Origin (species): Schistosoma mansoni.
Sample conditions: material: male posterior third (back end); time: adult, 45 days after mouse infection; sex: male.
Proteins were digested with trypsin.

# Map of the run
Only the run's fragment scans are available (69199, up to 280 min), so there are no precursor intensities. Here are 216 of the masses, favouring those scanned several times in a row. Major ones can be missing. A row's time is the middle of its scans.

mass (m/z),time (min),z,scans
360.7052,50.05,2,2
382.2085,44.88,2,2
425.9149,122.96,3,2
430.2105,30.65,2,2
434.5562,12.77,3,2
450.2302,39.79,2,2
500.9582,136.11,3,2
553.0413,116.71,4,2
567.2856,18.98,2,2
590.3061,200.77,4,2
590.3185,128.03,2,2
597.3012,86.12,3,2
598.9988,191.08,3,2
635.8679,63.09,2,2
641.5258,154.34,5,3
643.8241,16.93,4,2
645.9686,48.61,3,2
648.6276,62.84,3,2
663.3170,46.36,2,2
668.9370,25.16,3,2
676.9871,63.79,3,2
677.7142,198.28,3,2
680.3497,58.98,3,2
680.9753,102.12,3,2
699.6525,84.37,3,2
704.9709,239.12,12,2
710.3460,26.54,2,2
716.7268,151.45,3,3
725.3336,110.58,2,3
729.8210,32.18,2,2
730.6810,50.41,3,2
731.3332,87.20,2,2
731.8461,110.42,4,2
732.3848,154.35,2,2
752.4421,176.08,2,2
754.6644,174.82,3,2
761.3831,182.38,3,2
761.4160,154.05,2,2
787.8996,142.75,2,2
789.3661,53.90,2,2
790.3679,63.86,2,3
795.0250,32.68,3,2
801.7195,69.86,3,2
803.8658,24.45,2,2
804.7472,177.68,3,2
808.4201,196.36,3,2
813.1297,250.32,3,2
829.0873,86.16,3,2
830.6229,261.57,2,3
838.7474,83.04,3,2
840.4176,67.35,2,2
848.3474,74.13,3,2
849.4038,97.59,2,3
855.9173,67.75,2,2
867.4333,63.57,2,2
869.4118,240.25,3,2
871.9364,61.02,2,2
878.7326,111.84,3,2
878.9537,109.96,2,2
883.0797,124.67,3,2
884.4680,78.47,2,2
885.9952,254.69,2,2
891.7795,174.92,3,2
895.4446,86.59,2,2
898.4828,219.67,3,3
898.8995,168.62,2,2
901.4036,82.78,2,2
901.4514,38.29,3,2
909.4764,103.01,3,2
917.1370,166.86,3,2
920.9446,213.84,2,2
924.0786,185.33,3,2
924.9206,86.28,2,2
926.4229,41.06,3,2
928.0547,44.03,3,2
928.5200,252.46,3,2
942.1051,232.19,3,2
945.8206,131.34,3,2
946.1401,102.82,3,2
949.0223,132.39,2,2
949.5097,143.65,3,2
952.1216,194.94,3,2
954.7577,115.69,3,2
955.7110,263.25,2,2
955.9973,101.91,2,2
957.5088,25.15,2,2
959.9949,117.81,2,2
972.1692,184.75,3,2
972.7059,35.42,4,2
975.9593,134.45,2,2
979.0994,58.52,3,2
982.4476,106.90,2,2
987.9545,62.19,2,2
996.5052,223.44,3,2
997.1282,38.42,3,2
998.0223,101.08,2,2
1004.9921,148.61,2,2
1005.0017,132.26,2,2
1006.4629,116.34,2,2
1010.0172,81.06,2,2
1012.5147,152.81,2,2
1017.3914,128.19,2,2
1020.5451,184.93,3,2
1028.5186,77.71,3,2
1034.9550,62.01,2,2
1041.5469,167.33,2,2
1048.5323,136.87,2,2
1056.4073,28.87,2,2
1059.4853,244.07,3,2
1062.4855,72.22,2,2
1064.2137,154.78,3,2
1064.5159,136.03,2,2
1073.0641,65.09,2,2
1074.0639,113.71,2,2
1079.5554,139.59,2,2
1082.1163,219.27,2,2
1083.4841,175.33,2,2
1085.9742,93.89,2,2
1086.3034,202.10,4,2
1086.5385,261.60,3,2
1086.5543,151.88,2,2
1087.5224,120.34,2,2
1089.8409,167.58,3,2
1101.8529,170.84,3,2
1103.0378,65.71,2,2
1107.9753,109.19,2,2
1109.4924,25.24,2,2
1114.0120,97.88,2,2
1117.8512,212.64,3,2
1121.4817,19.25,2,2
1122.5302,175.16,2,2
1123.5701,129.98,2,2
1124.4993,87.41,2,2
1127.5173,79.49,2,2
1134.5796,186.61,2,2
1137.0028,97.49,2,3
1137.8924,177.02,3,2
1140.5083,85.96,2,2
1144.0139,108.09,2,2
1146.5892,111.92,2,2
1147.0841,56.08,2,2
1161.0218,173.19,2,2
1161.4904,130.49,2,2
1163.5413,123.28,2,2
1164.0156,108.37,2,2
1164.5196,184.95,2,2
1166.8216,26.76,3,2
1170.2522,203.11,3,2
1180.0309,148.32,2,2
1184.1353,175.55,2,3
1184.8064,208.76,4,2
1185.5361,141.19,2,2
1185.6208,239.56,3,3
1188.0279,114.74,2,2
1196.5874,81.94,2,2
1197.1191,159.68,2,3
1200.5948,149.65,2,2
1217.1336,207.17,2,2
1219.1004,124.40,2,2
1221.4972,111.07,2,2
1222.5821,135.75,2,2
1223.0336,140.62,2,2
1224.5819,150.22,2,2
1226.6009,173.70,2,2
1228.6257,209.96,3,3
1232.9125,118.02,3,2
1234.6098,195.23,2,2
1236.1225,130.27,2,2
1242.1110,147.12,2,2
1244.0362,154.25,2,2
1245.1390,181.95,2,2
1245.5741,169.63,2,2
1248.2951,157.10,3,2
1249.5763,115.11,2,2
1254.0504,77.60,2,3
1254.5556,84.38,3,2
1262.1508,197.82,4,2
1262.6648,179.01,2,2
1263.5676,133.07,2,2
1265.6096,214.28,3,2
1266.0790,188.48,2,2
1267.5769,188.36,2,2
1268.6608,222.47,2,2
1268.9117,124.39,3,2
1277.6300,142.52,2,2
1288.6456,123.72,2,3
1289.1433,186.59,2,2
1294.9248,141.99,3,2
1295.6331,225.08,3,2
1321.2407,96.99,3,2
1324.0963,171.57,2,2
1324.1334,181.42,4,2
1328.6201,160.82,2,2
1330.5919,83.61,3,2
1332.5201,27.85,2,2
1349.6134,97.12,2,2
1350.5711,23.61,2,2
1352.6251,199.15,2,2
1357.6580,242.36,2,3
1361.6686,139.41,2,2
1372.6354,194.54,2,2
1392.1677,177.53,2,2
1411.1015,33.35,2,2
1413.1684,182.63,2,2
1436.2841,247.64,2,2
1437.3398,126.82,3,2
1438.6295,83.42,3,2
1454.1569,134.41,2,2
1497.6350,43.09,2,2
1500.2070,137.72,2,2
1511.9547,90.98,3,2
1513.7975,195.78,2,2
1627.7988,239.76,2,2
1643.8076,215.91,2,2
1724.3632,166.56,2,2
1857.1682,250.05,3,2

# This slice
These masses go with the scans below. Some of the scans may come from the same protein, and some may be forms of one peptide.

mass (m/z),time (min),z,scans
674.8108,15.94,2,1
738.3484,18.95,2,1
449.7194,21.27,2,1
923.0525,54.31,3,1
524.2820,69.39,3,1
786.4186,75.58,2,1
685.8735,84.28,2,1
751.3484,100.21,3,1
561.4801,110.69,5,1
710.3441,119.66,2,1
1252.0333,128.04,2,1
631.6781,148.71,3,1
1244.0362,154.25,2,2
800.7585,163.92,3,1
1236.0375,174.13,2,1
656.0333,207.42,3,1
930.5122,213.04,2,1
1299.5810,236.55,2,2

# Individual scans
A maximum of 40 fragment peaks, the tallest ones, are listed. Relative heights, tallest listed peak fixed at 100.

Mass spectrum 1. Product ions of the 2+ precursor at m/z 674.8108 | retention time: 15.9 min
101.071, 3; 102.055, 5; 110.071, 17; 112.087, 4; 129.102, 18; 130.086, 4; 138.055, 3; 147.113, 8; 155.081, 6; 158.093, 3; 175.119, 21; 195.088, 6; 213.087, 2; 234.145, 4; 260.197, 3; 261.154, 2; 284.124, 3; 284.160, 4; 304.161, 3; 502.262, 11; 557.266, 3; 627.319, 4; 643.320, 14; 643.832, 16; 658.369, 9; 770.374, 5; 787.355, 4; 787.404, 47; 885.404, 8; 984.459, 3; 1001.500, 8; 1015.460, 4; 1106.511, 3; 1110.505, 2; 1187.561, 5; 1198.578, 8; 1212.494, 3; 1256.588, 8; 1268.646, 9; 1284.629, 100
Assignments:
- 175.119: y1 +R
- 304.161: y2 +E
- 502.262: y4 +PT
- 658.369: y5 +R
- 787.404: y6 +E
- 1001.500: y8 +VD
- 158.093: y1-NH3
- 770.374: y6-NH3
- 885.404: y7-NH3
- 557.266: y9-NH3++
- 155.081: b2-CH4SO
- 284.124: b3-CH4SO
- 1110.505: b10-CH4SO
- 102.055: E immonium
- 112.087: R-NH3 immonium
Sequence: AM[Oxidation]EVDERPTER - 0.99

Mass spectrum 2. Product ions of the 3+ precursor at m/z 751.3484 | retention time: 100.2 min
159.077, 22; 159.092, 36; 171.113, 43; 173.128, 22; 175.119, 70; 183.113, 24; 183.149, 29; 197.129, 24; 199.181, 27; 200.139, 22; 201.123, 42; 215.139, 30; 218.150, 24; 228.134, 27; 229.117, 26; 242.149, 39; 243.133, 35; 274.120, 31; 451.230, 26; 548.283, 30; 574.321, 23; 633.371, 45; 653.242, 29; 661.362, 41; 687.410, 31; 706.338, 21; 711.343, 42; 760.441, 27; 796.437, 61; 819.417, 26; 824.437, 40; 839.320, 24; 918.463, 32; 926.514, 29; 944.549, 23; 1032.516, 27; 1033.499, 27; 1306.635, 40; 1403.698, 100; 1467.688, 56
Assignments:
- 218.150: y2 +AK
- 574.321: y5 +EVQ
- 687.410: y6 +L
- 706.338: y12++
- 159.077: b2 +SA
- 200.139: y2-H2O
- 201.123: y2-NH3
Sequence: SASEVTHEDYM[Oxidation]DAILEVQAK - 0.90

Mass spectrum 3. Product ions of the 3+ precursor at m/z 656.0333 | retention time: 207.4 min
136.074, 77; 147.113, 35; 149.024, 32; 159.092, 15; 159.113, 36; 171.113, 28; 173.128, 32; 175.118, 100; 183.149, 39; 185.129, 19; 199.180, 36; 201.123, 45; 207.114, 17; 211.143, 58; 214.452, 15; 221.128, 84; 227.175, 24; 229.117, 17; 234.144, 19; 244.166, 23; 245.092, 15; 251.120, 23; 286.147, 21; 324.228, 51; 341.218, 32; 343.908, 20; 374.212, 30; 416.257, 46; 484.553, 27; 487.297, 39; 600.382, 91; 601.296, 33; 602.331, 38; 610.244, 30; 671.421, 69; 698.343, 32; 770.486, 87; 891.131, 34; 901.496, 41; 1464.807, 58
Assignments: no assignments
Sequence: not identified

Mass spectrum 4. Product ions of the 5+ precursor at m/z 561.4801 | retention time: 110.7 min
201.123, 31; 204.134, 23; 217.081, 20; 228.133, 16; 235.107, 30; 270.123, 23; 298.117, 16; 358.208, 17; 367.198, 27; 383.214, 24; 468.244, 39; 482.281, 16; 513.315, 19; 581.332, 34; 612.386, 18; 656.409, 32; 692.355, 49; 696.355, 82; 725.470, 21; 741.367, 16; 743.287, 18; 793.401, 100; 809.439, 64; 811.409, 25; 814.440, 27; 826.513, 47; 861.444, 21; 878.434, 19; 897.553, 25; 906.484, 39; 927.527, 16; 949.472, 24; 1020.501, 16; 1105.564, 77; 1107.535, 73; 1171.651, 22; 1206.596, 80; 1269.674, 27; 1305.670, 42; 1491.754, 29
Assignments:
- 204.134: y2 +GK
- 692.355: y7
- 793.401: y8 +T
- 906.484: y9 +L
- 1305.670: y12-NH3
Sequence: IRAC[Carbamidomethyl]DTSSFLTNNRYPLTSLSSNGK at M+1 - 0.35

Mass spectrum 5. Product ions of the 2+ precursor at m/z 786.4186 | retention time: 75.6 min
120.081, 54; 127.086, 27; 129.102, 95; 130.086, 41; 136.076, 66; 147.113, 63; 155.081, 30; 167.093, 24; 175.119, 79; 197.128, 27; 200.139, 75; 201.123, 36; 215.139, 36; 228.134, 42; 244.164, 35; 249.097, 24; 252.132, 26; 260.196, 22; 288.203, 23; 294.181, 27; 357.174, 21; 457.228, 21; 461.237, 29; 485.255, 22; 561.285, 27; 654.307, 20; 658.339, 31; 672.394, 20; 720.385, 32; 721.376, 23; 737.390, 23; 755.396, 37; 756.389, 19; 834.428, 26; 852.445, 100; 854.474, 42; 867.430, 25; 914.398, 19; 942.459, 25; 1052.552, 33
Assignments:
- 147.113: y1 +K
- 260.196: y2 +I
- 561.285: y5 +N[Deamidated]GE
- 658.339: y6 +P
- 755.396: y7 +P
- 852.445: y8 +P
- 155.081: b2 +GP
- 252.132: b3 +P
- 720.385: b7
- 129.102: y1-H2O
- 130.086: y1-NH3
- 834.428: y8-H2O
- 127.086: a2
- 120.081: F immonium
Sequence: GPPLFHAPPPN[Deamidated]GEIK - 0.80

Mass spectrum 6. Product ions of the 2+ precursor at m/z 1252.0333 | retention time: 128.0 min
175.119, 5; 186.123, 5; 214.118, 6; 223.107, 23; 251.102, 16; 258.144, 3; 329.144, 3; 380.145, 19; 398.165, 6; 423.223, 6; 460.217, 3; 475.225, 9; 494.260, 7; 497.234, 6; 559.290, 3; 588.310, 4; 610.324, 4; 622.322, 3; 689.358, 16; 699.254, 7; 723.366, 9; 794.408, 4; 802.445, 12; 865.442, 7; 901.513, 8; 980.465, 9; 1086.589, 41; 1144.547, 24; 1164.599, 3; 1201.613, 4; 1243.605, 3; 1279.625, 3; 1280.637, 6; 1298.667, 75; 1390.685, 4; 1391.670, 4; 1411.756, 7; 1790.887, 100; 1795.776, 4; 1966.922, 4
Assignments:
- 423.223: y3 +FEK
- 494.260: y4 +A
- 622.322: y5 +Q
- 723.366: y6 +T
- 794.408: y7 +A
- 865.442: y8 +A
- 980.465: y9 +D
- 1164.599: y11 +AI
- 1279.625: y12 +D
- 214.118: b2 +NV
- 329.144: b3 +D
- 258.144: y2-H2O
- 186.123: a2
Sequence: NVDM[Oxidation]SEEM[Oxidation]QQDAIDAATQAFEK - 0.90

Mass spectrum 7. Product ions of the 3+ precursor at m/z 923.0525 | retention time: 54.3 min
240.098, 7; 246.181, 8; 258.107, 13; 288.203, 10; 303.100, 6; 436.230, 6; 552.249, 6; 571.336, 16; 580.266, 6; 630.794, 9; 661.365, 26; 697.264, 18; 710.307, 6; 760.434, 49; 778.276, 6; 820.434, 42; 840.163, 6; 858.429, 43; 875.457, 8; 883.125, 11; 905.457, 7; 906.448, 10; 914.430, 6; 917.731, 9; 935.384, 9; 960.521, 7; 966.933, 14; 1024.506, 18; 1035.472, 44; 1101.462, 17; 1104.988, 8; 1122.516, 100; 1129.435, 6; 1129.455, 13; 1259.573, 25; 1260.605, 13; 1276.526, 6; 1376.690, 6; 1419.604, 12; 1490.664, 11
Assignments:
- 1260.605: y9
- 630.794: y9++
- 966.933: y16++
Sequence: MIQDADC[Carbamidomethyl]DGNGTVEFDEFLRM[Oxidation]MR at M+1 - 0.20; else MIQDADC[Carbamidomethyl]DGNGTVEFDEFLRMM[Oxidation]R at M+1 - 0.15; else MIQ[Deamidated]DADC[Carbamidomethyl]DGNGTVEFDEFLRM[Oxidation]MR - 0.10; else MIQDADC[Carbamidomethyl]DGN[Deamidated]GTVEFDEFLRM[Oxidation]MR - 0.05

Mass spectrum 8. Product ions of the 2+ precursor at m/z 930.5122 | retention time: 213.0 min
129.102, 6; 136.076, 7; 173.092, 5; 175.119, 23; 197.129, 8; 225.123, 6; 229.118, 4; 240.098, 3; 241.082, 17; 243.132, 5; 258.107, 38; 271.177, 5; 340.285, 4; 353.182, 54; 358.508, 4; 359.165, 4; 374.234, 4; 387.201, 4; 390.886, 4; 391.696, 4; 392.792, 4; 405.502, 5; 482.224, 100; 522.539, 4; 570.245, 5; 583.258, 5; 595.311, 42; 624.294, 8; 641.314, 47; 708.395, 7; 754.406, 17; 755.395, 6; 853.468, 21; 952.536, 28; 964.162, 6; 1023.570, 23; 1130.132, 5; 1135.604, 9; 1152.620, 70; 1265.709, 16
Assignments:
- 175.119: y1 +R
- 641.314: y5
- 754.406: y6 +L
- 853.468: y7 +V
- 952.536: y8 +V
- 1023.570: y9 +A
- 1152.620: y10 +E
- 1265.709: y11 +I
- 225.123: b2 +[Gln->pyro-Glu]-QI
- 353.182: b3 +Q
- 482.224: b4 +E
- 595.311: b5 +L
- 708.395: b6 +I
- 624.294: y5-NH3
- 1135.604: y10-NH3
- 197.129: a2
- 240.098: internal QE-H2O
- 243.132: internal EL
- 258.107: internal QE
Sequence: [Gln->pyro-Glu]-QIQELIEAVVLPMTHR - 0.90

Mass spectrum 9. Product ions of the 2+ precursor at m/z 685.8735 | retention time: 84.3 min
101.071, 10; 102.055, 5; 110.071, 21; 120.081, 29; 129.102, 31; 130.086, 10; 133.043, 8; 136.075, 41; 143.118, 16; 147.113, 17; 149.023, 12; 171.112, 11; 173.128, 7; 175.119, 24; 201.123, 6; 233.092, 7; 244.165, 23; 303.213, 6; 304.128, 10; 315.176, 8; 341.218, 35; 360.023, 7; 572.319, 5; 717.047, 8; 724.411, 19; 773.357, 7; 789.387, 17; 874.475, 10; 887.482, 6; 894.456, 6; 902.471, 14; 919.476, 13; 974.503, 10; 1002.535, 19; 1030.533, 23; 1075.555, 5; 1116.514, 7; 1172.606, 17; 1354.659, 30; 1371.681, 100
Assignments:
- 147.113: y1 +K
- 244.165: y2 +P
- 341.218: y3 +P
- 789.387: b7
- 902.471: b8 +I
- 1030.533: b9 +Q
- 129.102: y1-H2O
- 130.086: y1-NH3
- 874.475: a8
- 1002.535: a9
- 101.071: Q immonium
- 102.055: E immonium
- 120.081: F immonium
Sequence: DRFEALGIQPPK - 0.90

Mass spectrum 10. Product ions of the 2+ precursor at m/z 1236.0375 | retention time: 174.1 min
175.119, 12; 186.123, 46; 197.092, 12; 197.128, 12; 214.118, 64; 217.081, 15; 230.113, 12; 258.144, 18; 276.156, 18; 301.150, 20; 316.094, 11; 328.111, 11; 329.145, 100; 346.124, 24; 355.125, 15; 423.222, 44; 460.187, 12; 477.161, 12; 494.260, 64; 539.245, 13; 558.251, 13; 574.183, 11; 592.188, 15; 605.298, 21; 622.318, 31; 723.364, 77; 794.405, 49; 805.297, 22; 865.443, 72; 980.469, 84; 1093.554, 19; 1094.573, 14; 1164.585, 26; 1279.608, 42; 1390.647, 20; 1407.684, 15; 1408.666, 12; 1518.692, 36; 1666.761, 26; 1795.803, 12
Against scan 6, the neutral mass is about 31.99 Da lighter. Recurring here: scan 6's y4, y5, y6, y7, y8, y9, y11 and y12.
Assignments:
- 276.156: y2 +EK
- 423.222: y3 +F
- 494.260: y4 +A
- 622.318: y5 +Q
- 723.364: y6 +T
- 794.405: y7 +A
- 865.443: y8 +A
- 980.469: y9 +D
- 1093.554: y10 +I
- 1164.585: y11 +A
- 1279.608: y12 +D
- 1407.684: y13 +Q
- 1666.761: y15 +MQ
- 1795.803: y16 +E
- 214.118: b2 +NV
- 329.145: b3 +D
- 460.187: b4 +M
- 805.297: b7 +SEE
- 258.144: y2-H2O
- 605.298: y5-NH3
- 1390.647: y13-NH3
- 1518.692: y14-NH3
- 197.092: b2-NH3
- 186.123: a2
- 301.150: a3
- 217.081: internal SE
- 230.113: internal TQ
- 328.111: internal SEE-H2O
- 346.124: internal SEE
- 477.161: internal MSEE
Sequence: NVDMSEEMQQDAIDAATQAFEK - 0.99

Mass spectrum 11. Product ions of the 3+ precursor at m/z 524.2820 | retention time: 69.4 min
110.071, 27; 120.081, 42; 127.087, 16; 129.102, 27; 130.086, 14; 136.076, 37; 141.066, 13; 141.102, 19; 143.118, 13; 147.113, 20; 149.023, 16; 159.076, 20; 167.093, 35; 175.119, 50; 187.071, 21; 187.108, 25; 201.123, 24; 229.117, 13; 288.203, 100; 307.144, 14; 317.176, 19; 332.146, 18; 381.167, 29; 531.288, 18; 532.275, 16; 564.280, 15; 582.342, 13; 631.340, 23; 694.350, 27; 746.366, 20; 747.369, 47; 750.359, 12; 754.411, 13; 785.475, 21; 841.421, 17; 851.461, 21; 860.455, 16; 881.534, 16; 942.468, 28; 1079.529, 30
Assignments:
- 147.113: y1 +K
- 754.411: y7
- 851.461: y8 +P
- 129.102: y1-H2O
- 130.086: y1-NH3
- 631.340: b6-H2O
- 127.087: a2
- 110.071: H immonium
- 120.081: F immonium
Sequence: GPPLFHAPPPNGEIK - 0.60

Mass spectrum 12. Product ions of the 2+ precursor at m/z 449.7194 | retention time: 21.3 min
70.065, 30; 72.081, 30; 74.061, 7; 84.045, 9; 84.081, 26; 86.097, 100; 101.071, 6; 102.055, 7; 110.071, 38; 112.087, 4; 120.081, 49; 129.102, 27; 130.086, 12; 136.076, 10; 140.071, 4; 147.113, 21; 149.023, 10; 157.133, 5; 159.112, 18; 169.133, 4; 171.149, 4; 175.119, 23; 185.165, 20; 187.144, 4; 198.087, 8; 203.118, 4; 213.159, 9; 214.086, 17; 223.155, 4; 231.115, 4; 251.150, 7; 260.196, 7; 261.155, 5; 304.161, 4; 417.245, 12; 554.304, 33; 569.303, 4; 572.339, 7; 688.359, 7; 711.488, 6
Assignments:
- 147.113: y1 +K
- 260.196: y2 +L
- 129.102: y1-H2O
- 130.086: y1-NH3
- 231.115: b2-CH4SO
- 84.045: E-H2O immonium
- 84.081: K-NH3 immonium
- 86.097: L/I immonium
- 101.071: Q immonium
- 102.055: E immonium
- 120.081: F immonium
Sequence: FM[Oxidation]QSELK - 0.90

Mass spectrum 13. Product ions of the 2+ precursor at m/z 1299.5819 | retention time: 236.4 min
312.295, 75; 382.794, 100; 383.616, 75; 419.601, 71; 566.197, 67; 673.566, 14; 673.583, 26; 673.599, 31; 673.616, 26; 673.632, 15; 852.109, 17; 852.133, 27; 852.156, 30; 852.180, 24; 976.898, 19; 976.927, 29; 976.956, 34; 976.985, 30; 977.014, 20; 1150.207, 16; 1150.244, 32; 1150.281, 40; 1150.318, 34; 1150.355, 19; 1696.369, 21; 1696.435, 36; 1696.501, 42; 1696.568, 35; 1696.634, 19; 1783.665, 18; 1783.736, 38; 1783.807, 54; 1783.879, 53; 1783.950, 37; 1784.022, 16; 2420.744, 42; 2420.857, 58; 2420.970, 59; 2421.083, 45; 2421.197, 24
Assignments:
- 1783.879: y14
Sequence: [Gln->pyro-Glu]-QAMEEENITEEQLRDPHQFDR - 0.55

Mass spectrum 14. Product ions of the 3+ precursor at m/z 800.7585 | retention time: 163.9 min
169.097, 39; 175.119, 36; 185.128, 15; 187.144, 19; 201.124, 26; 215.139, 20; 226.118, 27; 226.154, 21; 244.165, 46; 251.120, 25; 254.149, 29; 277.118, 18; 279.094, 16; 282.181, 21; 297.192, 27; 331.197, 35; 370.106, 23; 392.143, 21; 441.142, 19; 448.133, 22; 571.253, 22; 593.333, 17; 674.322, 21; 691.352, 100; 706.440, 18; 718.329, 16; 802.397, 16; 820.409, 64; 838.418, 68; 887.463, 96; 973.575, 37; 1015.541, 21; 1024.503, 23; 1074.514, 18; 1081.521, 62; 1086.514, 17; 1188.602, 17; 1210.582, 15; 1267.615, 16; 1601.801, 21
Assignments:
- 244.165: y2 +PK
- 331.197: y3 +S
- 593.333: y5 +YV
- 973.575: y9
- 169.097: b2 +AP
- 226.118: b3 +G
- 226.154: y2-H2O
Sequence: APGVFEFLHQETAPAIVYVSPK - 0.90
Likely also present: YDLEGWFPGSGAFR, charge 2, m/z 801.37; its peaks: y1 175.119, y7 691.352, y8 838.418, y9 1024.503, y10 1081.521

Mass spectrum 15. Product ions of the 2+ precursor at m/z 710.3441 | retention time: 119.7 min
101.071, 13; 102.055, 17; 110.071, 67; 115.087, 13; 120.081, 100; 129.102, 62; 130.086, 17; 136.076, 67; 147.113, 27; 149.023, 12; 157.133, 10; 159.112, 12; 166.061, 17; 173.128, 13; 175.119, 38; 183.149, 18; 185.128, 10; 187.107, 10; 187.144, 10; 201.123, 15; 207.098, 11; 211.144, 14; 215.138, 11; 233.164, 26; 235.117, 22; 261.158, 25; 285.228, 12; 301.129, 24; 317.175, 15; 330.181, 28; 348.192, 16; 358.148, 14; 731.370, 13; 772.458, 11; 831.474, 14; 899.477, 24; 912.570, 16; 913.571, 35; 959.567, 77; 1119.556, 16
Assignments:
- 175.119: y1 +R
- 899.477: y7
- 1119.556: y9 +GY
- 301.129: b2 +YH
- 358.148: b3 +G
- 110.071: H immonium
- 120.081: F immonium
- 136.076: Y immonium
Sequence: YHGYPYGLFFR - 0.90

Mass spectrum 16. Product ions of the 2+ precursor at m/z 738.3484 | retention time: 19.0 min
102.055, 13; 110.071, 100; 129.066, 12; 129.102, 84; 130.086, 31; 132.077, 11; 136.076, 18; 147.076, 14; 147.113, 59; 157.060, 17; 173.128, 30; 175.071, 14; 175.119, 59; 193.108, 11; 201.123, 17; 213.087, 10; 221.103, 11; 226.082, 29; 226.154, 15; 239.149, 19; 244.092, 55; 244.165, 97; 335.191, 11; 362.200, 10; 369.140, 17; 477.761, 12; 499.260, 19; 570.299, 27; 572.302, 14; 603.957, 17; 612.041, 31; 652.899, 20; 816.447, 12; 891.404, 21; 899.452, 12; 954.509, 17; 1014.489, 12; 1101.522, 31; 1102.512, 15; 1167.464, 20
Assignments:
- 147.113: y1 +K
- 362.200: y3 +NT
- 499.260: y4 +H
- 570.299: y5 +A
- 899.452: y8 +TEV
- 1014.489: y9 +D
- 1101.522: y10 +S
- 175.071: b2 +SS
- 129.102: y1-H2O
- 130.086: y1-NH3
- 157.060: b2-H2O
- 244.092: b3-H2O
- 147.076: a2
- 102.055: E immonium
- 110.071: H immonium
Sequence: SSSLSDTEVAHNTK - 0.99

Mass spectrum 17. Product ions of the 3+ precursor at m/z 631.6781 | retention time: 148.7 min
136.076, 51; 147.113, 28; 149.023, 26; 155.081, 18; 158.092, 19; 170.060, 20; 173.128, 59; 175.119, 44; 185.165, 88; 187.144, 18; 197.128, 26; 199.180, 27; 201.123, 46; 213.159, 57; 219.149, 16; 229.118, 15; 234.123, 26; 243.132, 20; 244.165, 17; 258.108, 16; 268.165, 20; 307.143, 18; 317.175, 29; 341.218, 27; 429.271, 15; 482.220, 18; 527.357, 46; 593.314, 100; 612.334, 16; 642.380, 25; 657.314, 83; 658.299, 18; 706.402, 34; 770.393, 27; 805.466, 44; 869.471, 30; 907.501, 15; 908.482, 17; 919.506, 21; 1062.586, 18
Assignments:
- 175.119: y1 +R
- 657.314: y5
- 770.393: y6 +L
- 869.471: y7 +V
- 612.334: b5
- 158.092: y1-NH3
- 593.314: y5-CH4SO
- 706.402: y6-CH4SO
- 805.466: y7-CH4SO
- 482.220: b4-NH3
Sequence: QIQELIEAVVLPM[Oxidation]THR - 0.90

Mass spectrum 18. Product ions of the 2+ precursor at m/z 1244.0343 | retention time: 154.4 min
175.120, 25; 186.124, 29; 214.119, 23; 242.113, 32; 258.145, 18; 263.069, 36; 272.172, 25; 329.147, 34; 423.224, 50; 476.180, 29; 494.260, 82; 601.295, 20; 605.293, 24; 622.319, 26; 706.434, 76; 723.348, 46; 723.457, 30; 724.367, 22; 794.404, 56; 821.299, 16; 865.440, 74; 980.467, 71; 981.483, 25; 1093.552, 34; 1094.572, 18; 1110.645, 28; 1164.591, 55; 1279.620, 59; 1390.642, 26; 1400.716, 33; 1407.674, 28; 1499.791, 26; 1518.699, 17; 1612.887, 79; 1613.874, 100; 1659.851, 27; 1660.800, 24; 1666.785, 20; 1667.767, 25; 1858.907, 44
Against scan 6, the neutral mass is about 16.00 Da lighter. The peaks in common include scan 6's y3, y4, y5, y7, y8, y9, y11 and y12.
Assignments:
- 423.224: y3 +FEK
- 494.260: y4 +A
- 622.319: y5 +Q
- 794.404: y7 +AT
- 865.440: y8 +A
- 980.467: y9 +D
- 1093.552: y10 +I
- 1164.591: y11 +A
- 1279.620: y12 +D
- 1407.674: y13 +Q
- 1666.785: y15 +MQ
- 214.119: b2 +NV
- 329.147: b3 +D
- 476.180: b4 +M[Oxidation]
- 821.299: b7 +SEE
- 258.145: y2-H2O
- 605.293: y5-NH3
- 1390.642: y13-NH3
- 1518.699: y14-NH3
- 186.124: a2
- 263.069: internal DM[Oxidation]
Sequence: NVDM[Oxidation]SEEMQQDAIDAATQAFEK - 0.99

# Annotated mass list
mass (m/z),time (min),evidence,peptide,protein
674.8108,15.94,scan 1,AM[Oxidation]EVDERPTER,"26S protease regulatory subunit 6a, putative (G4M0R9)"
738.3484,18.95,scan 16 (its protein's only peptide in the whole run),SSSLSDTEVAHNTK,Uncharacterized protein (G4VBI8) (rests on one peptide)
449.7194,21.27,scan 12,FM[Oxidation]QSELK,"26S protease regulatory subunit 6a, putative (G4M0R9)"
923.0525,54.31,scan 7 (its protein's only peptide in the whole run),MIQDADC[Carbamidomethyl]DGNGTVEFDEFLRM[Oxidation]MR at M+1 (only a guess),"Calmodulin (A0A3Q0KM81), if the peptide is right (rests on one peptide)"
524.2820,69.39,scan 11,GPPLFHAPPPNGEIK (uncertain),"Dolichyl-diphosphooligosaccharide-proteinglycos yl transferase-related (G4VH66), if the peptide is right"
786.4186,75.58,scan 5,GPPLFHAPPPN[Deamidated]GEIK (uncertain),"Dolichyl-diphosphooligosaccharide-proteinglycos yl transferase-related (G4VH66), if the peptide is right"
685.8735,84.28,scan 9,DRFEALGIQPPK,"26S protease regulatory subunit 6a, putative (G4M0R9)"
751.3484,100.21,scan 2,SASEVTHEDYM[Oxidation]DAILEVQAK,"26S protease regulatory subunit 6a, putative (G4M0R9)"
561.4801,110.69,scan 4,IRAC[Carbamidomethyl]DTSSFLTNNRYPLTSLSSNGK at M+1 (only a guess),-
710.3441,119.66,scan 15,YHGYPYGLFFR,Dolichyl-diphosphooligosaccharide-proteinglycos yl transferase-related (G4VH66)
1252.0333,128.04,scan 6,NVDM[Oxidation]SEEM[Oxidation]QQDAIDAATQAFEK,Dynein light chain (A0A5K4F7F9)
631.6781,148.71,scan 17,QIQELIEAVVLPM[Oxidation]THR,"26S protease regulatory subunit 6a, putative (G4M0R9)"
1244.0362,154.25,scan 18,NVDM[Oxidation]SEEMQQDAIDAATQAFEK,Dynein light chain (A0A5K4F7F9)
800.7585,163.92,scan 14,APGVFEFLHQETAPAIVYVSPK,Dolichyl-diphosphooligosaccharide-proteinglycos yl transferase-related (G4VH66)
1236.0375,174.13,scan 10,NVDMSEEMQQDAIDAATQAFEK,Dynein light chain (A0A5K4F7F9)
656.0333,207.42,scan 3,unassigned,-
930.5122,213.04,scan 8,[Gln->pyro-Glu]-QIQELIEAVVLPMTHR,"26S protease regulatory subunit 6a, putative (G4M0R9)"
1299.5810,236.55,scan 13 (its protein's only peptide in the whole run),[Gln->pyro-Glu]-QAMEEENITEEQLRDPHQFDR (uncertain),"Smp_200110 (G4VAI7), if the peptide is right (rests on one peptide)"

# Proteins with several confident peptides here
- Scans 1, 2, 8, 9, 12 and 17: 5 peptides of 26S protease regulatory subunit 6a, putative (G4M0R9). These scans cover residues 42-48, 163-173, 183-210 and 400-419 of its 428 residues.
- Scans 14 and 15: 2 peptides of Dolichyl-diphosphooligosaccharide-proteinglycos yl transferase-related (G4VH66). These scans cover residues 123-144 and 324-334 of its 334 residues. Scans 5 and 11 may belong here too.